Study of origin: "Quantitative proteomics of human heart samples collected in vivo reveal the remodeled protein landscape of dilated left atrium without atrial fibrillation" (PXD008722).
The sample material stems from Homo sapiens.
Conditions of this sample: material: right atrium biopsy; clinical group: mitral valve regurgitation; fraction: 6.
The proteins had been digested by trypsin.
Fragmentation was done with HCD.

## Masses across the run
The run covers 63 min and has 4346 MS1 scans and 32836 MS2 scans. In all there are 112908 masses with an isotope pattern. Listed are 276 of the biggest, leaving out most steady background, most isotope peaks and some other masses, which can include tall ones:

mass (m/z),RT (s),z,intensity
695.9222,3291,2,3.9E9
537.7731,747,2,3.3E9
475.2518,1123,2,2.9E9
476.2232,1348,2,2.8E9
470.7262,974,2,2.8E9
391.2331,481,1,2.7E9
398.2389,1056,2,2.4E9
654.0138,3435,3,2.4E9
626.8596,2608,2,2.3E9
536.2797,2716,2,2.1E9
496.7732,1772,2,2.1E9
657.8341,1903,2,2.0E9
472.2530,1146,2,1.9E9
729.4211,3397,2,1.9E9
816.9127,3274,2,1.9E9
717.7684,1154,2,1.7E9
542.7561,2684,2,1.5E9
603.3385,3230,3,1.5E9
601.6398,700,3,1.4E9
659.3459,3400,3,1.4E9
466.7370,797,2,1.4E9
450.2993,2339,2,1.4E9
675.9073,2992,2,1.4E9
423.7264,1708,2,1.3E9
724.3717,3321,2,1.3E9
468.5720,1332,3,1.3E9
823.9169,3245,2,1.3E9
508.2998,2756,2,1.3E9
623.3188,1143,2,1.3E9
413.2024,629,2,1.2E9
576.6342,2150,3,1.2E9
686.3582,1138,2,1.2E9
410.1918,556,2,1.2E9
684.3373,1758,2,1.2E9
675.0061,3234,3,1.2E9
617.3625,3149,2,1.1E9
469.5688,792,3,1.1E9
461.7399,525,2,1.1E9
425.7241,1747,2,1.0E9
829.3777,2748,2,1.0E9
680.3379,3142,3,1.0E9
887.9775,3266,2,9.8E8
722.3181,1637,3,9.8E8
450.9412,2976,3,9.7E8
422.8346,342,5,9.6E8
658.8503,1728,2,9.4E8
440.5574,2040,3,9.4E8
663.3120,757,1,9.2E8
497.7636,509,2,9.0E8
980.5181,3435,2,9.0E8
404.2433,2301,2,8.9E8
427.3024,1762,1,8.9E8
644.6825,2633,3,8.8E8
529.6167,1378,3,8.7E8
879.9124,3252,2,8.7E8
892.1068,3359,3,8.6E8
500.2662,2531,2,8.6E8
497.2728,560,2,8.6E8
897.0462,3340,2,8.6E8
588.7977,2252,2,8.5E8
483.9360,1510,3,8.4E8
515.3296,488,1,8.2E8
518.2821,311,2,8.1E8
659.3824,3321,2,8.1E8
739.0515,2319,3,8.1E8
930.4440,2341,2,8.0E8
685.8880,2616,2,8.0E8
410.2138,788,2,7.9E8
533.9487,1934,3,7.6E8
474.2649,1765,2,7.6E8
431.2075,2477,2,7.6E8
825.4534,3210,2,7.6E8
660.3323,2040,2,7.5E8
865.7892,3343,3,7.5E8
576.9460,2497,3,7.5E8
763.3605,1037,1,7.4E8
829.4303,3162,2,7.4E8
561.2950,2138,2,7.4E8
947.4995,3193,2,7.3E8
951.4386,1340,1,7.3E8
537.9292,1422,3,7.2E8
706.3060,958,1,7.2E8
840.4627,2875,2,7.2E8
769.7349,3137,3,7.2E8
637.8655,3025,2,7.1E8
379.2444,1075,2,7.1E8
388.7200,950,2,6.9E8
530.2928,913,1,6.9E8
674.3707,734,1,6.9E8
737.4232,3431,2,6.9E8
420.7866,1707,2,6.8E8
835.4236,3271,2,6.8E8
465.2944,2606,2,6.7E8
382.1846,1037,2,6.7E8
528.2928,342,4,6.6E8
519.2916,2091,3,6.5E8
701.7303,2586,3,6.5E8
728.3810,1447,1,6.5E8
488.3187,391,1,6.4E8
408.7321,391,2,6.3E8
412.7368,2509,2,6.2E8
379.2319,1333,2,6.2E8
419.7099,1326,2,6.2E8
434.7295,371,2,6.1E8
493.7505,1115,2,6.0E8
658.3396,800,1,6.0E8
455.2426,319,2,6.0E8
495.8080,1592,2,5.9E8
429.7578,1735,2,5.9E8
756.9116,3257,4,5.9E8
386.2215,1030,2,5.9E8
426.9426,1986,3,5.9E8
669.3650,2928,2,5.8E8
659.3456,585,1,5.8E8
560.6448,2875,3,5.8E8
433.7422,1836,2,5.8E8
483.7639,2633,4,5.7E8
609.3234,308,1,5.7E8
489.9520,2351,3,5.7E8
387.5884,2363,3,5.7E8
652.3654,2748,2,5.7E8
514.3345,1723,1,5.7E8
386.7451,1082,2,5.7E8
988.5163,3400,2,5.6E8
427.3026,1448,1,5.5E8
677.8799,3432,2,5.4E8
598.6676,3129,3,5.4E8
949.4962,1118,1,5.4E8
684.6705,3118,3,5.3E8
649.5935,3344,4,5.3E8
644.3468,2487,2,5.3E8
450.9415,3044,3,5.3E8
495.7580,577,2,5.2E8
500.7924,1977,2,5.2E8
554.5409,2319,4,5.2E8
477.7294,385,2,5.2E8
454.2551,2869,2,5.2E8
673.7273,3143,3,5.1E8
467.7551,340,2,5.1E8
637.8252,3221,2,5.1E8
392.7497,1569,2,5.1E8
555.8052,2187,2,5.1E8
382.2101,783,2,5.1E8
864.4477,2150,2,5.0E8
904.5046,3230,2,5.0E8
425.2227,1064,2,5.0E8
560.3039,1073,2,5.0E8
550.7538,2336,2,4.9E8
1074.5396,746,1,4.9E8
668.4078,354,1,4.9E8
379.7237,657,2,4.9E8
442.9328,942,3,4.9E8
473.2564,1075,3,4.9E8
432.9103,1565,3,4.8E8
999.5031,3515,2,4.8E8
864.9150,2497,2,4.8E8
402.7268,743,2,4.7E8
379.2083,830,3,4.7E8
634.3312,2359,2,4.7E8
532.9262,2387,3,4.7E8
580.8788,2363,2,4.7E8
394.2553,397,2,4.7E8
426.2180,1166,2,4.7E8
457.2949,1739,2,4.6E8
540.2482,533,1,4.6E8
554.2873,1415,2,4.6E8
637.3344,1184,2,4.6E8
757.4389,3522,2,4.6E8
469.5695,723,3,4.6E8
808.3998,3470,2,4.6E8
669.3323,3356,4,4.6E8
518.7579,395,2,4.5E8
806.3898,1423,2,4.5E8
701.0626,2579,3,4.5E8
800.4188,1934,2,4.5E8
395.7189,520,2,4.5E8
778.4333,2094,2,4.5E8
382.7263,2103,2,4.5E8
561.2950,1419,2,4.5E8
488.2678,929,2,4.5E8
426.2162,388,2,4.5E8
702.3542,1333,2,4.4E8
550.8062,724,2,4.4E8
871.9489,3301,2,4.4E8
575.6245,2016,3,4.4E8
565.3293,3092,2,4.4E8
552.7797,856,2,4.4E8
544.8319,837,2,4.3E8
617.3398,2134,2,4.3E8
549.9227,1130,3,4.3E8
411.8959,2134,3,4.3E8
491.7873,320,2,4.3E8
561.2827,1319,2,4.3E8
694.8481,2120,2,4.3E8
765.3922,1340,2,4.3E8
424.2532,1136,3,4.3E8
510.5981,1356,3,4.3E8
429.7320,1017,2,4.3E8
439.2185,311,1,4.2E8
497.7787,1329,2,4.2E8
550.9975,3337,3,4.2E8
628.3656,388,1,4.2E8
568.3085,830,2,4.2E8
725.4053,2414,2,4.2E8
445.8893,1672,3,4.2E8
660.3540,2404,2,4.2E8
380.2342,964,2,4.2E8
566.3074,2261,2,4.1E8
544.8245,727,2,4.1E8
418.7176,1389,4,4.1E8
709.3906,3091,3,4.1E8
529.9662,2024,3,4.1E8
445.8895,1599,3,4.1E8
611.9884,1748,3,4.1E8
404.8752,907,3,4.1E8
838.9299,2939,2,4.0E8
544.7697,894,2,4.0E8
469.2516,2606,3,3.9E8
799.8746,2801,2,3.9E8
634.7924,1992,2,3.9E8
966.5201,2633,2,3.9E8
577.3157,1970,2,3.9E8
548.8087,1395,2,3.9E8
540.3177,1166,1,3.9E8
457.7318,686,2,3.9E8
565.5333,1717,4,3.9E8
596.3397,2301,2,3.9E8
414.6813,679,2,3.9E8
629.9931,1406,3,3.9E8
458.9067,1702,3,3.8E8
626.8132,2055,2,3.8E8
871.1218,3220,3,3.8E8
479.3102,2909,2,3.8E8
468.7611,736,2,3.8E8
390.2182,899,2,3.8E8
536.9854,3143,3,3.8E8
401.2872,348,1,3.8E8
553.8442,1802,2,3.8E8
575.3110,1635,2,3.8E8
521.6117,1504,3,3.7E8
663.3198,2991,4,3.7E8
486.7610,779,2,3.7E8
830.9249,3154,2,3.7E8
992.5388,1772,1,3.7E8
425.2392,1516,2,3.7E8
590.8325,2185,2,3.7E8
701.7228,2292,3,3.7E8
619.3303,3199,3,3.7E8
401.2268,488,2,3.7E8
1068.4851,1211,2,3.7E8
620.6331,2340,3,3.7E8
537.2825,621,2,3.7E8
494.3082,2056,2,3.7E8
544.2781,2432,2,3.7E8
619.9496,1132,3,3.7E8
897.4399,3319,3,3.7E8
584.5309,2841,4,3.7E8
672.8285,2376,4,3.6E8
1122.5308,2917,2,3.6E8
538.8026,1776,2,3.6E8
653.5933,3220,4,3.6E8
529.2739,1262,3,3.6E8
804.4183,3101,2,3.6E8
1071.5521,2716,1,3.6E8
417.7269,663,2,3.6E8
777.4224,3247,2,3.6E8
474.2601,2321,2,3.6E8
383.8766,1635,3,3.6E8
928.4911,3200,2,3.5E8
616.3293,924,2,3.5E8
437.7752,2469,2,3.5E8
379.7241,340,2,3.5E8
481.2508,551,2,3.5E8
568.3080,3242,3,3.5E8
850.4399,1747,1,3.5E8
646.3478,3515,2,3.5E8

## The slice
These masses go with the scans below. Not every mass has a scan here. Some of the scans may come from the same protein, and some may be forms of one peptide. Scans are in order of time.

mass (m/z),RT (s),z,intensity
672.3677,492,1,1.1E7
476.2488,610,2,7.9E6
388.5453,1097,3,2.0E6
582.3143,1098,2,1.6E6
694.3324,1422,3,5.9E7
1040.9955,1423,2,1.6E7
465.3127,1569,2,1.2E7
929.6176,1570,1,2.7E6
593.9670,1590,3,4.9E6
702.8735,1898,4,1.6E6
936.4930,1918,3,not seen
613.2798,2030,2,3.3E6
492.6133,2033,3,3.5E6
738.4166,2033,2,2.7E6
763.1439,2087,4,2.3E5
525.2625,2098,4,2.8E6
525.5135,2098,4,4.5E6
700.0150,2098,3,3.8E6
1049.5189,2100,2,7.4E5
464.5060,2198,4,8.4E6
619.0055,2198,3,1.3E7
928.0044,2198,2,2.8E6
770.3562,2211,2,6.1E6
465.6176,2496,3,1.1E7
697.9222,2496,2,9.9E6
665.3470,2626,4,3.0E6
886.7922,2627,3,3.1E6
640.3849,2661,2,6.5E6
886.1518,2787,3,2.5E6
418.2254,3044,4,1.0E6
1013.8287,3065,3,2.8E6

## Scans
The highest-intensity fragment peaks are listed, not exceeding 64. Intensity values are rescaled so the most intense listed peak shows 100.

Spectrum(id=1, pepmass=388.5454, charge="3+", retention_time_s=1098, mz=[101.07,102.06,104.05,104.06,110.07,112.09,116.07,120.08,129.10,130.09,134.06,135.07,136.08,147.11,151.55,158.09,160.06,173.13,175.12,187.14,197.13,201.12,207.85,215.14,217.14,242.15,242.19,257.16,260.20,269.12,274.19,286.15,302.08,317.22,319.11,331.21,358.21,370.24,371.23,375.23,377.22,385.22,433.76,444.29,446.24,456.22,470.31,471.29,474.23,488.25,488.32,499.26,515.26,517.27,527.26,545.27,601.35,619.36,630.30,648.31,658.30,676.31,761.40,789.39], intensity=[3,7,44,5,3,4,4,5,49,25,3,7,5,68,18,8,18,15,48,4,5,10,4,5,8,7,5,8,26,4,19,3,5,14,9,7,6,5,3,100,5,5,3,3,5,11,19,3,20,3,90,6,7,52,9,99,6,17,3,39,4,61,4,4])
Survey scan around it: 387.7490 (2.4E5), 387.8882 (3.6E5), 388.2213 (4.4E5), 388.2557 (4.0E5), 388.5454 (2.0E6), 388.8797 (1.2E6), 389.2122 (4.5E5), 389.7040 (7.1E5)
Proposed sequence: ERTSAMLTVR
Estimated confidence: secure, 99%
Also possible: none close
Protein: Obscurin (OBSCN, Q5VST9)
Peak annotations: a1 at 102.06, immonium M at 104.05, immonium R-NH3 at 112.09, b2-NH3 2+ at 135.07, y1-NH3 at 158.09, internal-TV-CO at 173.13, y1 at 175.12, internal-LT-CO at 187.14, internal-LT-H2O at 197.13, internal-TV at 201.12, internal-LT at 215.14, y2-NH3 at 257.16, b2-NH3 at 269.12, y2 at 274.19, b2 at 286.15, y3-NH3 at 358.21, y3 at 375.23, a4 at 446.24, b4-H2O at 456.22, y4-H2O at 470.31, y4-NH3 at 471.29, b4 at 474.23, y4 at 488.32, a5 at 517.27, b5-H2O at 527.26, b5 at 545.27, y5-H2O at 601.35, y5 at 619.36, a6 at 648.31, b6-H2O at 658.30, b6 at 676.31, a7 at 761.40, b7 at 789.39

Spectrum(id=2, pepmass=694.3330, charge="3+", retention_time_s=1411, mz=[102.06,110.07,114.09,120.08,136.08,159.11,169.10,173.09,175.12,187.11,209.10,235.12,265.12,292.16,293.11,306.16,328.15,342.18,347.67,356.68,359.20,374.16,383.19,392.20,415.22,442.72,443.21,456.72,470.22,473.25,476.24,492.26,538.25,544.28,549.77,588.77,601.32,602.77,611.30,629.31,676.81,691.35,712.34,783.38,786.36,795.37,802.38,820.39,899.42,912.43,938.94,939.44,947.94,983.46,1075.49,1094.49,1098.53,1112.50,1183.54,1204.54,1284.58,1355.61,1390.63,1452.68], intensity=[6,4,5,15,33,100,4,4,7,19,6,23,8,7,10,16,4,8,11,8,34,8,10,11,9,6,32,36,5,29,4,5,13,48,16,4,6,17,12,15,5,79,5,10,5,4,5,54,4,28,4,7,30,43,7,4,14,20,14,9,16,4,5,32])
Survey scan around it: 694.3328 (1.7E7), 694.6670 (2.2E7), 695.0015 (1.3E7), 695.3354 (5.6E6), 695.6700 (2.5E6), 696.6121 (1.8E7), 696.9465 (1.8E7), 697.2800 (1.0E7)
Proposed sequence: SVPHAHPATAEYEFANPSR
Estimated confidence: secure, 99%
Also possible: none close
Protein: Heat shock protein beta-2 (HSPB2, Q16082)
Peak annotations: immonium E at 102.06, immonium H at 110.07, immonium F at 120.08, immonium Y at 136.08, a2 at 159.11, b2-H2O at 169.10, internal-AT at 173.09, y1 at 175.12, b2 at 187.11, internal-HA at 209.10, internal-PH at 235.12, internal-EY-CO at 265.12, internal-EY at 293.11, b6-H2O 2+ at 306.16, y3-NH3 at 342.18, y3 at 359.20, internal-PHAH at 443.21, internal-PATAE at 470.22, y4 at 473.25, b10-H2O 2+ at 476.24, b5 at 492.26, y5 at 544.28, b11 2+ at 549.77, a6 at 601.32, b6-H2O at 611.30, b6 at 629.31, y6 at 691.35, y14-H2O 2+ at 786.36, y14 2+ at 795.37, y7-H2O at 802.38, y7 at 820.39, y16 2+ at 899.42, y17-H2O 2+ at 938.94, y17-NH3 2+ at 939.44, y17 2+ at 947.94, y8 at 983.46, y9-H2O at 1094.49, b11 at 1098.53, y9 at 1112.50, y10 at 1183.54, y11 at 1284.58, y12 at 1355.61, b13 at 1390.63, y13 at 1452.68

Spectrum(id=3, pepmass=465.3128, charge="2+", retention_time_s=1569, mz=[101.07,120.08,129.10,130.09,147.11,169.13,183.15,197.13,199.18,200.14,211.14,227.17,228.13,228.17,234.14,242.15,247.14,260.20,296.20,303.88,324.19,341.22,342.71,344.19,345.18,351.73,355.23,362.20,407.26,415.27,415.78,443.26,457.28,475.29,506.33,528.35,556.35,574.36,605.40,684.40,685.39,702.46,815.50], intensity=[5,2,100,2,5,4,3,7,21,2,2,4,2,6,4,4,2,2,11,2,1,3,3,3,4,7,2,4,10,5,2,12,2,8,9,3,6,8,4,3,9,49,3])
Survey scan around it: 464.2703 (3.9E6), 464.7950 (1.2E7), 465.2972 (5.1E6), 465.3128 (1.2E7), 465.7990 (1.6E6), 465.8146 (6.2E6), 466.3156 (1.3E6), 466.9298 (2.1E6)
Proposed sequence: VKPVVFLK
Estimated confidence: secure, 99%
Also possible: none close
Protein: Obscurin (OBSCN, Q5VST9)
Peak annotations: immonium F at 120.08, y1-H2O at 129.10, y1-NH3 at 130.09, y1 at 147.11, b2-NH3 at 211.14, b2 at 228.17, y2 at 260.20, internal-PVV at 296.20, y6 2+ at 351.73, y3 at 407.26, y7 2+ at 415.78, internal-PVVF at 443.26, y4 at 506.33, internal-PVVFL at 556.35, y5 at 605.40, y6 at 702.46

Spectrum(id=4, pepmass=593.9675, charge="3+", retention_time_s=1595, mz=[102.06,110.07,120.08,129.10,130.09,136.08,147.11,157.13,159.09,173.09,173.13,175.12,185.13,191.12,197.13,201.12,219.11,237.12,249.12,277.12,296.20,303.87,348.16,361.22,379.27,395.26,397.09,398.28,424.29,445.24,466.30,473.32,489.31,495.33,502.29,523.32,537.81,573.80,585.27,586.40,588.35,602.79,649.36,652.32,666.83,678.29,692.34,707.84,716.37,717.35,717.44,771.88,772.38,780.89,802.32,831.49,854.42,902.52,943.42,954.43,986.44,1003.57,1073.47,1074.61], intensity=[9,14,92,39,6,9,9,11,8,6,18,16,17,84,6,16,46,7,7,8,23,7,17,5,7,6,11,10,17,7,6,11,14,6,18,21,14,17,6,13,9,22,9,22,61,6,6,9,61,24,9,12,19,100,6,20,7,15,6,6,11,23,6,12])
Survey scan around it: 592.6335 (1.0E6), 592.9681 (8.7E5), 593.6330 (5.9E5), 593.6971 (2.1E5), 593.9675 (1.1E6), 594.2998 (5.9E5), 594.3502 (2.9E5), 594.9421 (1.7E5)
Proposed sequence: AFEVWQEREDSVRK isolated at M+1
Estimated confidence: secure, 99%
Also possible: none close
Protein: Obscurin (OBSCN, Q5VST9)
Peak annotations: immonium E at 102.06, immonium F at 120.08, y1-H2O at 129.10, y1-NH3 at 130.09, y1 at 147.11, immonium W at 159.09, a2 at 191.12, b2 at 219.11, internal-FE-CO at 249.12, internal-FE at 277.12, b3 at 348.16, y7 2+ at 445.24, y4 at 489.31, y9 2+ at 573.80, y10 2+ at 666.83, y11 2+ at 716.37, y12-H2O 2+ at 771.88, y12-NH3 2+ at 772.38, y12 2+ at 780.89, y13 2+ at 854.42

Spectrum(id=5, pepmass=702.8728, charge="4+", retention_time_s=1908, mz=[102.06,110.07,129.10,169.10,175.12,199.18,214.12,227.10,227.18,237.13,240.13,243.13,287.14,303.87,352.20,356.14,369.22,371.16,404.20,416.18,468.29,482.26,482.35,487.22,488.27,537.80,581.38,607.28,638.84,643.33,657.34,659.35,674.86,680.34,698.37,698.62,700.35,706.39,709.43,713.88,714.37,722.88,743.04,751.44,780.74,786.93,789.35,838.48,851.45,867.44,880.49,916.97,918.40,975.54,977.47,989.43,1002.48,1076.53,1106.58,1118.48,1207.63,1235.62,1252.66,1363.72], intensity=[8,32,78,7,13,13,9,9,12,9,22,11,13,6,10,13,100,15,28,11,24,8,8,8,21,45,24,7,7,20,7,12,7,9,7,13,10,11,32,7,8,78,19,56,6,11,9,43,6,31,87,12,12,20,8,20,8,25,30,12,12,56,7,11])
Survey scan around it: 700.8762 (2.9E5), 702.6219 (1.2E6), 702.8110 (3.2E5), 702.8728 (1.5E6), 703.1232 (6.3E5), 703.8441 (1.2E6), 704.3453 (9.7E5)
Proposed sequence: LLVRGPDEPEEKPASDVHEQLVPPR isolated at M+1
Estimated confidence: secure, 99%
Also possible: none close
Protein: Obscurin (OBSCN, Q5VST9)
Peak annotations: immonium E at 102.06, immonium H at 110.07, internal-PA at 169.10, y1 at 175.12, a2 at 199.18, internal-EP at 227.10, b2 at 227.18, internal-VH at 237.13, y3-NH3 at 352.20, internal-EPE at 356.14, y3 at 369.22, internal-PASD at 371.16, y4 at 468.29, y13 3+ at 482.26, b4 at 482.35, y8 2+ at 488.27, y9 2+ at 537.80, y5 at 581.38, internal-PASDVH at 607.28, y11 2+ at 638.84, y17 3+ at 643.33, b18 3+ at 657.34, p-NH3 4+ at 698.37, p-NH3 4+ iso1 at 698.62, b19 3+ at 700.35, y6 at 709.43, y13-H2O 2+ at 713.88, y13-NH3 2+ at 714.37, y13 2+ at 722.88, b20 3+ at 743.04, b7 at 751.44, b21 3+ at 780.74, y14 2+ at 786.93, y7 at 838.48, y15 2+ at 851.45, b16 2+ at 867.44, b8 at 880.49, b17 2+ at 916.97, y8 at 975.54, b10 at 1106.58, a11 at 1207.63, b11 at 1235.62, b12 at 1363.72

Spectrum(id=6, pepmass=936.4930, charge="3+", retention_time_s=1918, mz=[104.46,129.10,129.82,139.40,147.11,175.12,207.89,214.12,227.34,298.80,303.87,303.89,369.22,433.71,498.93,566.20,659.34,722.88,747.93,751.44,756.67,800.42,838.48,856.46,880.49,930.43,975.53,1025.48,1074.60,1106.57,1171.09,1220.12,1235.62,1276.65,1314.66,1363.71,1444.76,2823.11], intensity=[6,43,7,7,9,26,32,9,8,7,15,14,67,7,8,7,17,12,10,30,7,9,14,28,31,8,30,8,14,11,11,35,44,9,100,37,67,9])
Proposed sequence: LLVRGPDEPEEKPASDVHEQLVPPR
Estimated confidence: probable, 90%
Also possible: none close
Protein: Obscurin (OBSCN, Q5VST9)
Peak annotations: y1 at 175.12, y3 at 369.22, y13 2+ at 722.88, b7 at 751.44, y7 at 838.48, b8 at 880.49, y8 at 975.53, y9 at 1074.60, b10 at 1106.57, b22 2+ at 1220.12, b11 at 1235.62, y11 at 1276.65, b12 at 1363.71, y13 at 1444.76

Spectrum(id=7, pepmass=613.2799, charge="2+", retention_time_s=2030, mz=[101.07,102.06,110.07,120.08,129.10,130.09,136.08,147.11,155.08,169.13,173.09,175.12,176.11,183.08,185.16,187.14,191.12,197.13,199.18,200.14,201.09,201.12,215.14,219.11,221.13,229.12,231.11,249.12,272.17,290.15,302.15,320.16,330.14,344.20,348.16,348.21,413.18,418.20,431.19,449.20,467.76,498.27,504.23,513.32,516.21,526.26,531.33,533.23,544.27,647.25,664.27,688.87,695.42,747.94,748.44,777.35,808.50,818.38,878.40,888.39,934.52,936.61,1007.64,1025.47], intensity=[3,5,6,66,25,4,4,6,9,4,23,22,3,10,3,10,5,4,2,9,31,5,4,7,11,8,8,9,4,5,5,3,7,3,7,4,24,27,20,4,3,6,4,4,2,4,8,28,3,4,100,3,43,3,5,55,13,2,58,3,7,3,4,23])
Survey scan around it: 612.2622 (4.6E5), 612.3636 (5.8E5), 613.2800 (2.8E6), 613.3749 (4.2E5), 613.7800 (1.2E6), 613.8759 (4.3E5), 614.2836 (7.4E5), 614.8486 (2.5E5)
Proposed sequence: EAFTIMDQN(+0.98)R
Estimated confidence: secure, 98%
Also possible: none close
Protein: Myosin regulatory light chain 2, ventricular/cardiac muscle isoform (MYL2, P10916) (or a close relative)
Peak annotations: immonium Q at 101.07, a1 at 102.06, immonium F at 120.08, a2 at 173.09, y1 at 175.12, b2-H2O at 183.08, internal-TI-CO at 187.14, internal-AF-CO at 191.12, internal-TI-H2O at 197.13, b2 at 201.09, internal-TI at 215.14, internal-AF at 219.11, internal-FT-CO at 221.13, internal-FT-H2O at 231.11, internal-FT at 249.12, y2 at 290.15, a3 at 320.16, b3-H2O at 330.14, b3 at 348.16, y3 at 418.20, b4-H2O at 431.19, b4 at 449.20, y8-H2O 2+ at 504.23, y4-NH3 at 516.21, y4 at 533.23, b5-H2O at 544.27, y5-NH3 at 647.25, y5 at 664.27, y6 at 777.35, y7 at 878.40, y8 at 1025.47

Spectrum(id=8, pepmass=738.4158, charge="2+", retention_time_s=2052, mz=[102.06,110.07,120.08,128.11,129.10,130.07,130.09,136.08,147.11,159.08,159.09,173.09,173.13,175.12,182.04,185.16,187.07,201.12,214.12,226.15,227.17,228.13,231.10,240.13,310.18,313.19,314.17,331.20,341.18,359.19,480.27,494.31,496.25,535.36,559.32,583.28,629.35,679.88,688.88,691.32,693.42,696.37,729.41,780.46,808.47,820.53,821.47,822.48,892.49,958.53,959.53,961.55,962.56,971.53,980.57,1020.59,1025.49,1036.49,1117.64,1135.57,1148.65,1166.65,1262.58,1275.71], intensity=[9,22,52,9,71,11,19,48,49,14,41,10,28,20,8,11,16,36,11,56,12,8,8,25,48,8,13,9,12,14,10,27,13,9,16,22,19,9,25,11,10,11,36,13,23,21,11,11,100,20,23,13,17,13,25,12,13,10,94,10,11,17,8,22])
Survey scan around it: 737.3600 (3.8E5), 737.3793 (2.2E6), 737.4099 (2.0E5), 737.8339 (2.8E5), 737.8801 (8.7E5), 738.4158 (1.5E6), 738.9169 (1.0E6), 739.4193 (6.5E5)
Proposed sequence: VTGTPKPVISWYK
Estimated confidence: secure, 99%
Also possible: none close
Protein: Obscurin (OBSCN, Q5VST9)
Peak annotations: y1-H2O at 129.10, y1-NH3 at 130.09, immonium Y at 136.08, y1 at 147.11, internal-TG at 159.08, immonium W at 159.09, a2 at 173.13, b2 at 201.12, internal-PK at 226.15, b3-H2O at 240.13, y2 at 310.18, a4 at 331.20, b4-H2O at 341.18, b4 at 359.19, y3 at 496.25, internal-PKPVI at 535.36, y9 2+ at 559.32, y4 at 583.28, y11-H2O 2+ at 629.35, y12-H2O 2+ at 679.88, y12 2+ at 688.88, y5 at 696.37, p-H2O 2+ at 729.41, b8 at 780.46, y7 at 892.49, b10-H2O at 962.56, b10 at 980.57, y8 at 1020.59, y9 at 1117.64, b11-H2O at 1148.65, b11 at 1166.65, y11 at 1275.71

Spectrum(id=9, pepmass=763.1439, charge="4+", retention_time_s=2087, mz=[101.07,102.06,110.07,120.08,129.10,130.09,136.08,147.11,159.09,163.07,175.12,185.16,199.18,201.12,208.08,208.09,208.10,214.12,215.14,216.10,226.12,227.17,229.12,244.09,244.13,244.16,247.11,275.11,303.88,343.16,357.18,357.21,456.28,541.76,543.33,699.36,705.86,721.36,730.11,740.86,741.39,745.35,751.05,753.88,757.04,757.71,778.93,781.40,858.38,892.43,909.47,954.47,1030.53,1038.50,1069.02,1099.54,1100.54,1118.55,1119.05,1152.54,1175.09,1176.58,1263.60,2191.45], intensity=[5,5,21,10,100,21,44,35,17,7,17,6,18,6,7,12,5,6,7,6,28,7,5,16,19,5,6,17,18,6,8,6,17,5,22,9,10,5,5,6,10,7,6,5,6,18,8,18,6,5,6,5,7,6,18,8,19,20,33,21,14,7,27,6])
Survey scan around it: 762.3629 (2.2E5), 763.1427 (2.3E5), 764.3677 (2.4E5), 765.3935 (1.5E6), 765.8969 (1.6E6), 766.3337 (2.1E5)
Proposed sequence: IDKVNEIVETNRPDSKNWQYQETIK isolated at M+2
Estimated confidence: probable, 90%
Also possible: none close
Protein: 26S proteasome non-ATPase regulatory subunit 6 (PSMD6, Q15008)
Peak annotations: immonium Q at 101.07, immonium E at 102.06, y1-H2O at 129.10, y1-NH3 at 130.09, immonium Y at 136.08, y1 at 147.11, immonium W at 159.09, a2 at 201.12, b2 at 229.12, internal-VNE at 343.16, internal-NEI at 357.18, b3 at 357.21, b4 at 456.28, b6 at 699.36, y6 at 781.40, y7-NH3 at 892.43, y7 at 909.47, y17 2+ at 1069.02, y18 2+ at 1118.55, y18 2+ iso1 at 1119.05, y19 2+ at 1175.09

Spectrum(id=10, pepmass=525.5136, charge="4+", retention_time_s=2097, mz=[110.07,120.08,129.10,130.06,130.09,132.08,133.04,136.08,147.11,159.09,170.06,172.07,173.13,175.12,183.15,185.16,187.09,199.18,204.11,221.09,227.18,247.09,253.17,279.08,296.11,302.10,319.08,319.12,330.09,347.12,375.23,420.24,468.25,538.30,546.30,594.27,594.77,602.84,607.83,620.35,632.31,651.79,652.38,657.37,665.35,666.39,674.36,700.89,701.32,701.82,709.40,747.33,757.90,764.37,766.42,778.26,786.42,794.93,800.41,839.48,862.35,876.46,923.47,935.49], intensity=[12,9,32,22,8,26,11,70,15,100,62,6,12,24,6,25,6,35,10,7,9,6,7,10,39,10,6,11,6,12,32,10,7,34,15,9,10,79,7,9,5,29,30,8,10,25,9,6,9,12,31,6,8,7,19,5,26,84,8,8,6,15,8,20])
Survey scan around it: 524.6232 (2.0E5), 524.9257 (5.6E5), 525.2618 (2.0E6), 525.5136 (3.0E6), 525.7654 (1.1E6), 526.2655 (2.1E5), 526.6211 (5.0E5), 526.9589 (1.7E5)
Proposed sequence: WC(+57.02)YGNNVLRPGDKYSLR isolated at M+1
Estimated confidence: secure, 99%
Also possible: none close
Protein: Obscurin (OBSCN, Q5VST9)
Peak annotations: immonium C(cam) at 133.04, immonium Y at 136.08, immonium W at 159.09, internal-GN at 172.07, y1 at 175.12, internal-YG at 221.09, a2 at 319.12, b2 at 347.12, y3 at 375.23, y8 2+ at 468.25, y4 at 538.30, y9 2+ at 546.30, y10 2+ at 602.84, y11 2+ at 652.38, y5 at 666.39, y12-NH3 2+ at 700.89, y12 2+ at 709.40, y13-NH3 2+ at 757.90, y13 2+ at 766.42, b6-NH3 at 778.26, y14-NH3 2+ at 786.42, y14 2+ at 794.93, y15 2+ at 876.46, y8 at 935.49

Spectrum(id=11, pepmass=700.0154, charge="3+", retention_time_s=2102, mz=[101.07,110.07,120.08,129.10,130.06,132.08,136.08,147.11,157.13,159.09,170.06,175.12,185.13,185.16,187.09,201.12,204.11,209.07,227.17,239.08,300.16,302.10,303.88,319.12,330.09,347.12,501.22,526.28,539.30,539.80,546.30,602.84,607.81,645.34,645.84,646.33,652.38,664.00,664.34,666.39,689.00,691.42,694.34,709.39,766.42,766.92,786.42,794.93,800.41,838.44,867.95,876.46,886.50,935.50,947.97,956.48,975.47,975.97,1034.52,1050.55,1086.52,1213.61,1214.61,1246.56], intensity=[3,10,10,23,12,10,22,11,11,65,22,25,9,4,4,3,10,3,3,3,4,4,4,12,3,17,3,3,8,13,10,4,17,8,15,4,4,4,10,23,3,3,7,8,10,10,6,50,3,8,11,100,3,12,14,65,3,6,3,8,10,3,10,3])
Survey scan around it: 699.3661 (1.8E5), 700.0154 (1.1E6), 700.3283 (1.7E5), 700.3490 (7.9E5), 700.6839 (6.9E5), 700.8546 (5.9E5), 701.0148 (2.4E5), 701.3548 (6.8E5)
Proposed sequence: WC(+57.02)YGNNVLRPGDKYSLR
Estimated confidence: secure, 99%
Also possible: none close
Protein: Obscurin (OBSCN, Q5VST9)
Peak annotations: immonium Y at 136.08, immonium W at 159.09, y1 at 175.12, internal-SL at 201.12, a2 at 319.12, b2 at 347.12, y9 2+ at 546.30, y10 2+ at 602.84, y11 2+ at 652.38, y5 at 666.39, p-NH3 3+ at 694.34, y12 2+ at 709.39, y13 2+ at 766.42, y13 2+ iso1 at 766.92, y14-NH3 2+ at 786.42, y14 2+ at 794.93, y7 at 838.44, y15-NH3 2+ at 867.95, y15 2+ at 876.46, y8 at 935.50, y16-NH3 2+ at 947.97, y16 2+ at 956.48

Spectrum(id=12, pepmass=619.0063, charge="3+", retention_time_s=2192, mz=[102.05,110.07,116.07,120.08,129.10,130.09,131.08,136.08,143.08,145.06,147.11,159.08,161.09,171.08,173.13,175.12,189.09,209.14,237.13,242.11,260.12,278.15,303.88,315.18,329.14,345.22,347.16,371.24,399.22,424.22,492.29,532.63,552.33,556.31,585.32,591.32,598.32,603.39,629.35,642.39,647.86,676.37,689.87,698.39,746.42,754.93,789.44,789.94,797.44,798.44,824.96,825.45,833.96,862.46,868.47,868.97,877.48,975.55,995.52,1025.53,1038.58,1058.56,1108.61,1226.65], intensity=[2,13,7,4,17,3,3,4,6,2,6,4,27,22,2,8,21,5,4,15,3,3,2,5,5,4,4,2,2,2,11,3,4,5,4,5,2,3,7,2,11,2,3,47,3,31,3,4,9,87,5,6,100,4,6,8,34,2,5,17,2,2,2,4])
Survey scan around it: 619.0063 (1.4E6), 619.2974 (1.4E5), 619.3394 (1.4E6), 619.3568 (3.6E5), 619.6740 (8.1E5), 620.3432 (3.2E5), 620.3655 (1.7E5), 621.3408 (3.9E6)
Proposed sequence: TSASLTIRPMPAHFIGR
Estimated confidence: secure, 99%
Also possible: none close
Protein: Obscurin (OBSCN, Q5VST9)
Peak annotations: immonium H at 110.07, immonium F at 120.08, internal-SA-CO at 131.08, internal-SA at 159.08, a2 at 161.09, b2-H2O at 171.08, y1 at 175.12, b2 at 189.09, b3-H2O at 242.11, b3 at 260.12, y5 2+ at 315.18, b4-H2O at 329.14, y3 at 345.22, b4 at 347.16, internal-TIR at 371.24, y7 2+ at 399.22, y4 at 492.29, y14 3+ at 532.63, y15 3+ at 556.31, y16 3+ at 585.32, y10 2+ at 591.32, y5 at 629.35, y11 2+ at 647.86, y12-NH3 2+ at 689.87, y12 2+ at 698.39, y13 2+ at 754.93, y14-H2O 2+ at 789.44, y14-NH3 2+ at 789.94, y7 at 797.44, y14 2+ at 798.44, y15-H2O 2+ at 824.96, y15-NH3 2+ at 825.45, y15 2+ at 833.96, y16-H2O 2+ at 868.47, y16-NH3 2+ at 868.97, y16 2+ at 877.48, y9 at 1025.53, b10 at 1058.56, b12 at 1226.65

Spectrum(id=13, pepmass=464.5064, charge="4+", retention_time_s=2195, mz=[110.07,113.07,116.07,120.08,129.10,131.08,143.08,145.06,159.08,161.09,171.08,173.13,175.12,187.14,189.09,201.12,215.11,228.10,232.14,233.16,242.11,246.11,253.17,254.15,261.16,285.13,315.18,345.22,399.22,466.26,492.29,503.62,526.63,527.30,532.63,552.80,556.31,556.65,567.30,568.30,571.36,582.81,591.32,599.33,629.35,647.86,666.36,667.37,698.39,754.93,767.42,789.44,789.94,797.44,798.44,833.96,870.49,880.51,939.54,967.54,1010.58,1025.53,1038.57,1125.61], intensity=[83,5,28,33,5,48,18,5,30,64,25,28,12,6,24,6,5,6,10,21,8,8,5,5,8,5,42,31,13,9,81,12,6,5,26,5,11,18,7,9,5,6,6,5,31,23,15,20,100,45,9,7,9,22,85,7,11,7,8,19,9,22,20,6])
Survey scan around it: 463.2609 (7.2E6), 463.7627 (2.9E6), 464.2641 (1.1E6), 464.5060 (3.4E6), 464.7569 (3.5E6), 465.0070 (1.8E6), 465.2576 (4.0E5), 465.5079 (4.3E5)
Same neutral mass as scan 12, at another charge and at about the same time. Shared peaks include that scan's y10 2+, y11 2+, y12 2+, y13 2+, y14 2+, y14 3+, y15 2+ and y15 3+.
Proposed sequence: TSASLTIRPMPAHFIGR
Estimated confidence: secure, 99%
Also possible: none close
Protein: Obscurin (OBSCN, Q5VST9)
Peak annotations: immonium H at 110.07, immonium F at 120.08, internal-SA-CO at 131.08, internal-SA at 159.08, a2 at 161.09, b2-H2O at 171.08, internal-SL-CO at 173.13, y1 at 175.12, b2 at 189.09, internal-SL at 201.12, y2-NH3 at 215.11, internal-SAS-H2O at 228.10, y2 at 232.14, internal-FI-CO at 233.16, b3-H2O at 242.11, internal-SAS at 246.11, internal-FI at 261.16, internal-HF at 285.13, y5 2+ at 315.18, y3 at 345.22, y7 2+ at 399.22, y4 at 492.29, y13 3+ at 503.62, y14 3+ at 532.63, y15 3+ at 556.31, y15 3+ iso1 at 556.65, y10-NH3 2+ at 582.81, y10 2+ at 591.32, y5 at 629.35, y11 2+ at 647.86, y12 2+ at 698.39, y13 2+ at 754.93, y14-H2O 2+ at 789.44, y14-H2O 2+ iso1 at 789.94, y7 at 797.44, y14 2+ at 798.44, y15 2+ at 833.96, y9 at 1025.53

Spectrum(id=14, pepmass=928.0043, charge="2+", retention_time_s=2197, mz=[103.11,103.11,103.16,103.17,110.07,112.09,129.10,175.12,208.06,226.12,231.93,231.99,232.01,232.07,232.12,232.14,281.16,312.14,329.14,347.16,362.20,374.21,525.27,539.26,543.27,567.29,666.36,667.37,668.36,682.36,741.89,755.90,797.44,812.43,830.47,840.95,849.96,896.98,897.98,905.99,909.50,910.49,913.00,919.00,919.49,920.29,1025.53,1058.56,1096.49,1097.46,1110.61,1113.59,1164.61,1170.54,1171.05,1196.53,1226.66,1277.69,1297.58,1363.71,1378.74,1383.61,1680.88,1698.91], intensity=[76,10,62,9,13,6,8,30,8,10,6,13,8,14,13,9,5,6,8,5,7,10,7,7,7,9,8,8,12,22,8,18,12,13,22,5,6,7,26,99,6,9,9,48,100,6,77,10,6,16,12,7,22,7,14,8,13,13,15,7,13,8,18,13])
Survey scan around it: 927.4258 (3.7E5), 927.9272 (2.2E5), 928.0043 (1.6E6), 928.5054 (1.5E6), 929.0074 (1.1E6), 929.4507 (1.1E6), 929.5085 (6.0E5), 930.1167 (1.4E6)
Same neutral mass as scan 13, at another charge and at about the same time. Shared peaks include scan 13's y1, y2, y7 and y9.
Proposed sequence: TSASLTIRPMPAHFIGR
Estimated confidence: secure, 99%
Also possible: none close
Protein: Obscurin (OBSCN, Q5VST9)
Peak annotations: immonium H at 110.07, immonium R-NH3 at 112.09, y1 at 175.12, y2 at 232.14, b4-H2O at 329.14, b4 at 347.16, b6-H2O at 543.27, b13 2+ at 682.36, b14 2+ at 755.90, y7 at 797.44, b15 2+ at 812.43, b8 at 830.47, b16 2+ at 840.95, p-H2O 2+ at 919.00, p-NH3 2+ at 919.49, y9 at 1025.53, b10 at 1058.56, y10-NH3 at 1164.61, b12 at 1226.66, y11-NH3 at 1277.69, b13 at 1363.71, y12-NH3 at 1378.74, b16 at 1680.88

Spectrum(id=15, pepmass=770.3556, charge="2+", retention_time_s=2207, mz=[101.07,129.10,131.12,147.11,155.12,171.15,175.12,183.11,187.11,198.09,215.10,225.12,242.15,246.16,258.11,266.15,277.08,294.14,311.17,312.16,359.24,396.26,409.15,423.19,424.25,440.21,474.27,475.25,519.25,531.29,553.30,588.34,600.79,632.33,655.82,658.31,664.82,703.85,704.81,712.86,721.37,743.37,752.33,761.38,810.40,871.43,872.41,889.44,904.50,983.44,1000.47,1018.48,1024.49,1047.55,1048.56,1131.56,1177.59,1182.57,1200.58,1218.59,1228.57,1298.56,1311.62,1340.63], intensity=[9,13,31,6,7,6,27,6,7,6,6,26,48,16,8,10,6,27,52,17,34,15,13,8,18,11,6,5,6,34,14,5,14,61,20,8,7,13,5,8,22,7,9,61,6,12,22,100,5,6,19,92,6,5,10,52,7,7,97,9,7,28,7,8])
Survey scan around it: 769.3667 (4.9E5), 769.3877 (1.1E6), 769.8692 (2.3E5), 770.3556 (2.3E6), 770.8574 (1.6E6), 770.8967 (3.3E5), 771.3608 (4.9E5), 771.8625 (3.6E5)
Proposed sequence: LQS(+79.97)LEQETGDIAR
Estimated confidence: secure, 99%
Also possible: none close
Protein: Obscurin (OBSCN, Q5VST9)
Peak annotations: immonium Q at 101.07, y1 at 175.12, b2-NH3 at 225.12, b2 at 242.15, y2 at 246.16, internal-EQ at 258.11, b3-H3PO4 at 311.17, y3 at 359.24, b3 at 409.15, b4-H3PO4 at 424.25, y4 at 474.27, y5 at 531.29, b5-H3PO4 at 553.30, y11-H3PO4 2+ at 600.79, y6 at 632.33, y12-H3PO4 2+ at 664.82, y12-H2O 2+ at 704.81, p-H3PO4 2+ at 721.37, y7-H2O at 743.37, y7 at 761.38, b7-H3PO4 at 810.40, y8-H2O at 871.43, y8-NH3 at 872.41, y8 at 889.44, y9-H2O at 1000.47, y9 at 1018.48, y10 at 1131.56, y11-H3PO4 at 1200.58, y11 at 1298.56

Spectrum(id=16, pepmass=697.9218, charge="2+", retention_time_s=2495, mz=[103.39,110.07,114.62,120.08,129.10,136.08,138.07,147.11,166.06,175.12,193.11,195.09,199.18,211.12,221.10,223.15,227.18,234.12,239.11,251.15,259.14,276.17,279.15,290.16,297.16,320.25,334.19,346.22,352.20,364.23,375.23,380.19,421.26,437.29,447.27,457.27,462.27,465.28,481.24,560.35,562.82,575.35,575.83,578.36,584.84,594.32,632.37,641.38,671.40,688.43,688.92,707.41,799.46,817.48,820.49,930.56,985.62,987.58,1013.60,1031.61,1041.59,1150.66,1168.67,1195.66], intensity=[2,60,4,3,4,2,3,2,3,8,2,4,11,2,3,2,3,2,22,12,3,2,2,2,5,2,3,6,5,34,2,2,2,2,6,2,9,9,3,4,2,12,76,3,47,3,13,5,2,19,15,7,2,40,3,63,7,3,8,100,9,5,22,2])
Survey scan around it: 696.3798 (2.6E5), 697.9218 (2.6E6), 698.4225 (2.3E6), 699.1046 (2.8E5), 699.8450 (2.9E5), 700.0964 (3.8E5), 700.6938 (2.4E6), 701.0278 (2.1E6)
Proposed sequence: ILHTLEIISVTR
Estimated confidence: secure, 99%
Also possible: none close
Protein: Obscurin (OBSCN, Q5VST9)
Peak annotations: immonium H at 110.07, y1 at 175.12, a2 at 199.18, internal-HT-CO at 211.12, internal-HT-H2O at 221.10, internal-LH-CO at 223.15, b2 at 227.18, internal-HT at 239.11, internal-LH at 251.15, y2-NH3 at 259.14, y2 at 276.17, internal-LHT-H2O at 334.19, b3-H2O at 346.22, internal-LHT at 352.20, b3 at 364.23, y3 at 375.23, a4 at 437.29, b4-H2O at 447.27, internal-TLEI at 457.27, y4 at 462.27, b4 at 465.28, internal-HTLE at 481.24, b5-H2O at 560.35, y5 at 575.35, y10-H2O 2+ at 575.83, b5 at 578.36, y10 2+ at 584.84, y11-H2O 2+ at 632.37, y11 2+ at 641.38, y6 at 688.43, p-H2O 2+ at 688.92, b6 at 707.41, y7-H2O at 799.46, y7 at 817.48, b7 at 820.49, y8 at 930.56, y9-H2O at 1013.60, y9 at 1031.61, y10-H2O at 1150.66, y10 at 1168.67

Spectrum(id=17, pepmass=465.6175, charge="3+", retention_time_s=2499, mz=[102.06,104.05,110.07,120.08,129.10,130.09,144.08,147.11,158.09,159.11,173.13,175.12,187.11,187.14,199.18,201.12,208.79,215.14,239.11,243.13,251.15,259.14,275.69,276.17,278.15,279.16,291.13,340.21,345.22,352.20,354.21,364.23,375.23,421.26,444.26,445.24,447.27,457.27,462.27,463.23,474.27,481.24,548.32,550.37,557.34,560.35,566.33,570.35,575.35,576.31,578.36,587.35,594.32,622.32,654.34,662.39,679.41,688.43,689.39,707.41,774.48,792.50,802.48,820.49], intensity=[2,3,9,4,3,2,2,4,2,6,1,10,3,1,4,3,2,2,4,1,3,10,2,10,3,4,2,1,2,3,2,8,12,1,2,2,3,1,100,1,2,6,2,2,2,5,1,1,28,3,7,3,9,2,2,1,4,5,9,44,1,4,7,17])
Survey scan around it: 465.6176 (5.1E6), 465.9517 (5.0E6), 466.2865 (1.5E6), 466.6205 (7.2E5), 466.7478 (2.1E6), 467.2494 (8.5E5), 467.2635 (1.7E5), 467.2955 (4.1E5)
The same neutral mass as scan 16, at another charge and at about the same time. The peaks in common include that scan's b6, b7, y1, y2, y3, y4, y5 and y6.
Proposed sequence: ILHTLEIISVTR
Estimated confidence: secure, 99%
Also possible: none close
Protein: Obscurin (OBSCN, Q5VST9)
Peak annotations: immonium E at 102.06, immonium H at 110.07, y1-NH3 at 158.09, internal-SV-CO at 159.11, internal-IS-CO at 173.13, y1 at 175.12, internal-SV at 187.11, internal-TL-CO at 187.14, a2 at 199.18, internal-IS at 201.12, internal-TL at 215.14, internal-HT at 239.11, internal-LE at 243.13, internal-LH at 251.15, y2-NH3 at 259.14, y2 at 276.17, internal-LHT at 352.20, b6 2+ at 354.21, b3 at 364.23, y3 at 375.23, y4-H2O at 444.26, y4-NH3 at 445.24, b4-H2O at 447.27, internal-TLEI at 457.27, y4 at 462.27, internal-HTLE at 481.24, a5 at 550.37, y5-H2O at 557.34, b5-H2O at 560.35, y5 at 575.35, b5 at 578.36, a6 at 679.41, y6 at 688.43, b6-H2O at 689.39, b6 at 707.41, a7 at 792.50, b7-H2O at 802.48, b7 at 820.49

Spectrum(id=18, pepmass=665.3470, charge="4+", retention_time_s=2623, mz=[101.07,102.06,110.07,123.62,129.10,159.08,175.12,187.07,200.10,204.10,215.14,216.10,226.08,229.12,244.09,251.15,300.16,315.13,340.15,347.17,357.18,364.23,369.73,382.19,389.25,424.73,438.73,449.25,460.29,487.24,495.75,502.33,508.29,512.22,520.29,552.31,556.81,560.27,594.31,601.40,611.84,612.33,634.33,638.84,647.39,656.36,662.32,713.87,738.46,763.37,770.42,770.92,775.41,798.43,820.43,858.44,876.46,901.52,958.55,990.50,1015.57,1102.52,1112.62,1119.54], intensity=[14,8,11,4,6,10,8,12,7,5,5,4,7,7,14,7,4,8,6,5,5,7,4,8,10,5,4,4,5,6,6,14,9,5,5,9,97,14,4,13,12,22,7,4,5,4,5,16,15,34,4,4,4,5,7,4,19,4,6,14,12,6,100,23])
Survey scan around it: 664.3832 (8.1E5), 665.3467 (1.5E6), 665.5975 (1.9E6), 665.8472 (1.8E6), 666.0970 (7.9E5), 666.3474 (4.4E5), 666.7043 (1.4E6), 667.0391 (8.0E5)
Proposed sequence: TPLHANELNEIDAQPGGYHVLTLR
Estimated confidence: secure, 99%
Also possible: none close
Protein: Obscurin (OBSCN, Q5VST9)
Peak annotations: immonium Q at 101.07, immonium E at 102.06, immonium H at 110.07, internal-DA-CO at 159.08, y1 at 175.12, internal-DA at 187.07, internal-AQ at 200.10, internal-LT at 215.14, internal-NE-CO at 216.10, internal-NE-H2O at 226.08, internal-ID at 229.12, internal-NE at 244.09, internal-LH at 251.15, internal-IDA at 300.16, internal-ANE at 315.13, internal-NEL at 357.18, y6 2+ at 369.73, b7 2+ at 382.19, y3 at 389.25, b8 2+ at 438.73, b4 at 449.25, b9-NH3 2+ at 487.24, b9 2+ at 495.75, y4 at 502.33, y9 2+ at 508.29, internal-PGGYH at 512.22, b5 at 520.29, y10 2+ at 556.81, b10 2+ at 560.27, y5 at 601.40, y11-H2O 2+ at 611.84, y11-NH3 2+ at 612.33, b6 at 634.33, y12 2+ at 656.36, internal-PLHANE at 662.32, y13 2+ at 713.87, y6 at 738.46, b7 at 763.37, y14 2+ at 770.42, y14 2+ iso1 at 770.92, b8-H2O at 858.44, b8 at 876.46, y7 at 901.52, y8 at 958.55, b9 at 990.50, y9 at 1015.57, b10-NH3 at 1102.52, y10 at 1112.62, b10 at 1119.54

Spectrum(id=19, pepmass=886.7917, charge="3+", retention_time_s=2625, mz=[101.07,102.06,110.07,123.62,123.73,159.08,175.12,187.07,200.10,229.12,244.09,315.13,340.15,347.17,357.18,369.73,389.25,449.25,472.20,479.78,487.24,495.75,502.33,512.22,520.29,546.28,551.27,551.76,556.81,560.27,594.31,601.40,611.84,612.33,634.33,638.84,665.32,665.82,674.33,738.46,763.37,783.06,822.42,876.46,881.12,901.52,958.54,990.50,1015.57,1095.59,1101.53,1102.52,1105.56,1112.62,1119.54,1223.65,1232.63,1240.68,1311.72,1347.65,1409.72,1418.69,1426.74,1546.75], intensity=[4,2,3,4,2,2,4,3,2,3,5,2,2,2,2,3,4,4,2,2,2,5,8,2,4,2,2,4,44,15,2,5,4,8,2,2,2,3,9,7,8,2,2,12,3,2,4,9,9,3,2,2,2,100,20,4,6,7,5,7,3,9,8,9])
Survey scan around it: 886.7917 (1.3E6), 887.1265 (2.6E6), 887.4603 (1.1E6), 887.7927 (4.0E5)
The same neutral mass as scan 18, at another charge and at about the same time. Recurring here: scan 18's y5, y6, y6 2+, y7, y8, y9, y10 and y10 2+.
Proposed sequence: TPLHANELNEIDAQPGGYHVLTLR
Estimated confidence: secure, 99%
Also possible: none close
Protein: Obscurin (OBSCN, Q5VST9)
Peak annotations: immonium Q at 101.07, immonium E at 102.06, immonium H at 110.07, internal-DA-CO at 159.08, y1 at 175.12, internal-DA at 187.07, internal-AQ at 200.10, internal-ID at 229.12, internal-NE at 244.09, internal-ANE at 315.13, internal-NEL at 357.18, y6 2+ at 369.73, y3 at 389.25, b4 at 449.25, internal-NEID at 472.20, y8 2+ at 479.78, b9-NH3 2+ at 487.24, b9 2+ at 495.75, y4 at 502.33, internal-PGGYH at 512.22, b5 at 520.29, b10-H2O 2+ at 551.27, b10-NH3 2+ at 551.76, y10 2+ at 556.81, b10 2+ at 560.27, y5 at 601.40, y11-H2O 2+ at 611.84, y11-NH3 2+ at 612.33, b6 at 634.33, b12-H2O 2+ at 665.32, b12-NH3 2+ at 665.82, b12 2+ at 674.33, y6 at 738.46, b7 at 763.37, y21 3+ at 783.06, b8 at 876.46, p-NH3 3+ at 881.12, y7 at 901.52, y8 at 958.54, b9 at 990.50, y9 at 1015.57, y10-NH3 at 1095.59, b10-H2O at 1101.53, b10-NH3 at 1102.52, y20 2+ at 1105.56, y10 at 1112.62, b10 at 1119.54, y11-NH3 at 1223.65, b11 at 1232.63, y11 at 1240.68, y12 at 1311.72, b12 at 1347.65, y13-NH3 at 1409.72, b13 at 1418.69, y13 at 1426.74, b14 at 1546.75

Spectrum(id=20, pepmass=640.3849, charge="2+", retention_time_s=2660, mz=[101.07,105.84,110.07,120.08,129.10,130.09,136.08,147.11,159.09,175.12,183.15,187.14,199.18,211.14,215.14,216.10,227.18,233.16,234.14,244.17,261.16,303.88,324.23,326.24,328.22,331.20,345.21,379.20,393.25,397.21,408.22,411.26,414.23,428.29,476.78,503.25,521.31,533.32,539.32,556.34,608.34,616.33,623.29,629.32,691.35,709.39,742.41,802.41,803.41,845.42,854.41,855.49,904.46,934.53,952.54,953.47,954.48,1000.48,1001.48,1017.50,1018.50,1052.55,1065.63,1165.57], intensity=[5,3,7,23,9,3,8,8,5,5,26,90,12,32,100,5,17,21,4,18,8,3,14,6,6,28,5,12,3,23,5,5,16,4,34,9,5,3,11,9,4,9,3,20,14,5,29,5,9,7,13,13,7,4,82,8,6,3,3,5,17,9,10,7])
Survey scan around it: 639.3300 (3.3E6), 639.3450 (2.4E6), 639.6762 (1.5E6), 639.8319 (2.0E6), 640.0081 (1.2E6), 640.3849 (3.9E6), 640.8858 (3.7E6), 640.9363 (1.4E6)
Proposed sequence: TILLDQHRRK
Estimated confidence: uncertain, 40%
Also possible: another sequence or form (uncertain, 60%)
Protein: Piwi-like protein 3 (PIWIL3, Q7Z3Z3), if the peptide is right
Peak annotations: immonium Q at 101.07, immonium H at 110.07, y1-H2O at 129.10, y1-NH3 at 130.09, y1 at 147.11, a2 at 187.14, b2 at 215.14, b3 at 328.22, y7 2+ at 476.78, y8 2+ at 533.32, y7-H2O at 934.53, y7 at 952.54, y8 at 1065.63
Likely co-fragmented peptide: IFNTWLGDPSK, 2+, precursor 639.33. Ions: y2 at 234.14, b2 at 261.16, y3 at 331.20, y5 at 503.25, y6 at 616.33, y7 at 802.41, y9 at 1017.50

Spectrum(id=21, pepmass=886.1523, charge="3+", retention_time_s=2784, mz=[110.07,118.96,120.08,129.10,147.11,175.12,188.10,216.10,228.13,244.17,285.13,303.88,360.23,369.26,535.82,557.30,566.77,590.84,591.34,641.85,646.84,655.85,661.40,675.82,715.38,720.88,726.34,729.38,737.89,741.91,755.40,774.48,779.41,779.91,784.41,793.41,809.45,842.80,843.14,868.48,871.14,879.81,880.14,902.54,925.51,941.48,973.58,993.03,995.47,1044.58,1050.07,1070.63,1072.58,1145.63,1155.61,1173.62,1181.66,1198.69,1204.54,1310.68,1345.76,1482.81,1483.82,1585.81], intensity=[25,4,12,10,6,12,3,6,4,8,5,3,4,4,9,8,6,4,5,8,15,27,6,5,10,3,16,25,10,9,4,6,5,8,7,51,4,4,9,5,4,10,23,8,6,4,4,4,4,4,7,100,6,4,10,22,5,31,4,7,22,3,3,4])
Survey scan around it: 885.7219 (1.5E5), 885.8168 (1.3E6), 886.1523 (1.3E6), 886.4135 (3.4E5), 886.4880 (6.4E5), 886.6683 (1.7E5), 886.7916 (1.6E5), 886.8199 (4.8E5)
Proposed sequence: ERASLPTLGFTHFQPAQLTTVGKR isolated at M+1
Estimated confidence: secure, 98%
Also possible: none close
Protein: Adenylosuccinate lyase (ADSL, P30566)
Peak annotations: immonium H at 110.07, immonium F at 120.08, y1 at 175.12, internal-HF at 285.13, y3 at 360.23, y10 2+ at 535.82, b5 at 557.30, y11-H2O 2+ at 590.84, y11-NH3 2+ at 591.34, b12-H2O 2+ at 646.84, b12 2+ at 655.85, y6 at 661.40, b13 2+ at 729.38, y13 2+ at 741.91, b7 at 755.40, y7 at 774.48, b14-H2O 2+ at 784.41, b14 2+ at 793.41, y23 3+ at 842.80, y23 3+ iso1 at 843.14, b8 at 868.48, p-H2O 3+ at 879.81, p-NH3 3+ at 880.14, y8 at 902.54, b9 at 925.51, b17 2+ at 941.48, y9 at 973.58, y18-NH3 2+ at 993.03, a10 at 1044.58, y19 2+ at 1050.07, y10 at 1070.63, b10 at 1072.58, a11 at 1145.63, b11-H2O at 1155.61, b11 at 1173.62, y11-NH3 at 1181.66, y11 at 1198.69, b12 at 1310.68, y12 at 1345.76, y13 at 1482.81, y13 iso1 at 1483.82, b14 at 1585.81

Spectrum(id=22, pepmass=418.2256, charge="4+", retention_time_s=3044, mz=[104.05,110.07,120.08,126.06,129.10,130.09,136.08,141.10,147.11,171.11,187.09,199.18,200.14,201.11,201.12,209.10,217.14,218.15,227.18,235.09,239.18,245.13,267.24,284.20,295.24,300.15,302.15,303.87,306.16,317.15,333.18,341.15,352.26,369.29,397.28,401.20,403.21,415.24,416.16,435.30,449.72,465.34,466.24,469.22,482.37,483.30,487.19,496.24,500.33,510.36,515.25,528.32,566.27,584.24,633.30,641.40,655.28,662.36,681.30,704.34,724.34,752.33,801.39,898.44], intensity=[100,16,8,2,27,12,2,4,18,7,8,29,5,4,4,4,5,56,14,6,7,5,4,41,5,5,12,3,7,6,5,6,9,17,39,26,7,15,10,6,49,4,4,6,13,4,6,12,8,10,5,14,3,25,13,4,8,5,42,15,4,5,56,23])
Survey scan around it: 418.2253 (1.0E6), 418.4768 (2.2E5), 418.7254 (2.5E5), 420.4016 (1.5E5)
Proposed sequence: LILGLMMPPAHYDAK
Estimated confidence: secure, 98%
Also possible: none close
Protein: Annexin A6 (ANXA6, P08133)
Peak annotations: immonium M at 104.05, immonium H at 110.07, y1-H2O at 129.10, y1-NH3 at 130.09, immonium Y at 136.08, y1 at 147.11, internal-LG at 171.11, a2 at 199.18, y2-H2O at 200.14, y2-NH3 at 201.12, internal-AH at 209.10, internal-LM-CO at 217.14, y2 at 218.15, b2 at 227.18, internal-LM at 245.13, internal-ILG at 284.20, y8 3+ at 300.15, internal-GLM at 302.15, internal-PAH at 306.16, y5 2+ at 317.15, y3 at 333.18, a4 at 369.29, b4 at 397.28, y7 2+ at 401.20, internal-PPAH at 403.21, internal-LGLM at 415.24, internal-HYD at 416.16, y8 2+ at 449.72, internal-PAHY at 469.22, a5 at 482.37, internal-AHYD at 487.19, y4 at 496.24, b5 at 510.36, internal-PPAHY at 566.27, internal-PAHYD at 584.24, y5 at 633.30, b6 at 641.40, internal-PAHYDA at 655.28, internal-PPAHYD at 681.30, y6 at 704.34, y7 at 801.39, y8 at 898.44

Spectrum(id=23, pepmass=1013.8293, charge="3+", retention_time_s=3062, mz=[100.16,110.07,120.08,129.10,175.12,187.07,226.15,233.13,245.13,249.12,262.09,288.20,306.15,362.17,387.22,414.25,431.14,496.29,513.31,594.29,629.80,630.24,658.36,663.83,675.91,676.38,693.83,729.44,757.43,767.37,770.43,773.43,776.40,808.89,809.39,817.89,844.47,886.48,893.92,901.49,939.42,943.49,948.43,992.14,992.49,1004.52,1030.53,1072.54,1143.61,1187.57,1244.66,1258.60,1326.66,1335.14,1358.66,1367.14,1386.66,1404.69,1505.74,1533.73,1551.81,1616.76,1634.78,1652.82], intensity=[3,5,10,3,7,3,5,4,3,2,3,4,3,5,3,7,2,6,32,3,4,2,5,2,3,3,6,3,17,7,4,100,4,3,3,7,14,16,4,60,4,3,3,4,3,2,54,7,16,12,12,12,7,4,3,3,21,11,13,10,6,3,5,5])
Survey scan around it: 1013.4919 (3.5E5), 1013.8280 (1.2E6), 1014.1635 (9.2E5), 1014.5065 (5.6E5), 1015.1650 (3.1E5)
Proposed sequence: VRASPFVEGEDAQFTC(+57.02)TIEGAPYPQIR isolated at M+1
Estimated confidence: secure, 99%
Also possible: none close
Protein: Obscurin (OBSCN, Q5VST9)
Peak annotations: b2-NH3 2+ at 120.08, y1 at 175.12, internal-EG at 187.07, internal-PF at 245.13, internal-FT at 249.12, internal-TC(+57.02) at 262.09, y2 at 288.20, y6 2+ at 387.22, b4 at 414.25, internal-EGED at 431.14, y4-NH3 at 496.29, y4 at 513.31, b11 2+ at 594.29, b12 2+ at 629.80, b6 at 658.36, y5 at 676.38, b13 2+ at 693.83, a7 at 729.44, b7 at 757.43, b14 2+ at 767.37, y6 at 773.43, b15-H2O 2+ at 808.89, b15-NH3 2+ at 809.39, b15 2+ at 817.89, y7 at 844.47, b8 at 886.48, y8 at 901.49, b17-H2O 2+ at 939.42, b9 at 943.49, b17 2+ at 948.43, y9 at 1030.53, b10 at 1072.54, y10 at 1143.61, b11 at 1187.57, y11 at 1244.66, b12 at 1258.60, a13 at 1358.66, b25-H2O 2+ at 1367.14, b13 at 1386.66, y12 at 1404.69, y13 at 1505.74, b14 at 1533.73, b15-H2O at 1616.76, b15 at 1634.78, y14 at 1652.82

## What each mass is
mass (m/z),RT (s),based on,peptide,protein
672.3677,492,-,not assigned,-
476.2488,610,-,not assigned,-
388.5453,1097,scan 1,ERTSAMLTVR,OBSCN
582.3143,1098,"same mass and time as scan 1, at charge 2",ERTSAMLTVR,OBSCN
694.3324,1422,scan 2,SVPHAHPATAEYEFANPSR,HSPB2
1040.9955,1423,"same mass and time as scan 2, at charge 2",SVPHAHPATAEYEFANPSR,HSPB2
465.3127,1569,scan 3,VKPVVFLK,OBSCN
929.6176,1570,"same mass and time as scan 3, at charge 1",VKPVVFLK,OBSCN
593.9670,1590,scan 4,AFEVWQEREDSVRK isolated at M+1,OBSCN
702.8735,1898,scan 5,LLVRGPDEPEEKPASDVHEQLVPPR isolated at M+1,OBSCN
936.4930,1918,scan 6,LLVRGPDEPEEKPASDVHEQLVPPR,OBSCN
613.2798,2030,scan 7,EAFTIMDQN(+0.98)R,MYL2 (or a close relative)
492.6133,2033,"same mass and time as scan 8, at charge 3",VTGTPKPVISWYK,OBSCN
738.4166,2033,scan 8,VTGTPKPVISWYK,OBSCN
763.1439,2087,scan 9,IDKVNEIVETNRPDSKNWQYQETIK isolated at M+2,PSMD6
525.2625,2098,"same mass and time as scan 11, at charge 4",WC(+57.02)YGNNVLRPGDKYSLR,OBSCN
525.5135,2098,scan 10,WC(+57.02)YGNNVLRPGDKYSLR isolated at M+1,OBSCN
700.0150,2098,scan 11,WC(+57.02)YGNNVLRPGDKYSLR,OBSCN
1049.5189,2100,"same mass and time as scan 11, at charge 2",WC(+57.02)YGNNVLRPGDKYSLR,OBSCN
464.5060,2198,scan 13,TSASLTIRPMPAHFIGR,OBSCN
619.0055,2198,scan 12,TSASLTIRPMPAHFIGR,OBSCN
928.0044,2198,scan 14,TSASLTIRPMPAHFIGR,OBSCN
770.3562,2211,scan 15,LQS(+79.97)LEQETGDIAR,OBSCN
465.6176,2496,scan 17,ILHTLEIISVTR,OBSCN
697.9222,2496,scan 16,ILHTLEIISVTR,OBSCN
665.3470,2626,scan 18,TPLHANELNEIDAQPGGYHVLTLR,OBSCN
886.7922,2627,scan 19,TPLHANELNEIDAQPGGYHVLTLR,OBSCN
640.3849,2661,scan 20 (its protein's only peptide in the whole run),TILLDQHRRK (only a guess),"PIWIL3, if the peptide is right (rests on one peptide)"
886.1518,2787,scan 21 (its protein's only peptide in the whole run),ERASLPTLGFTHFQPAQLTTVGKR isolated at M+1,ADSL (rests on one peptide)
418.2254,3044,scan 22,LILGLMMPPAHYDAK,ANXA6
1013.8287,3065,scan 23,VRASPFVEGEDAQFTC(+57.02)TIEGAPYPQIR isolated at M+1,OBSCN

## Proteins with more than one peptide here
- Scans 1, 3, 4, 5, 6, 8, 10, 11, 12, 13, 14, 15, 16, 17, 18, 19 and 23: 11 peptides of Obscurin (OBSCN, Q5VST9). These scans cover residues 2644-2651, 3043-3066, 3217-3233, 3351-3367, 3613-3622, 4074-4086, 5314-5325, 5348-5372, 5968-5981, 6037-6049 and 6114-6140 of its 7968 residues.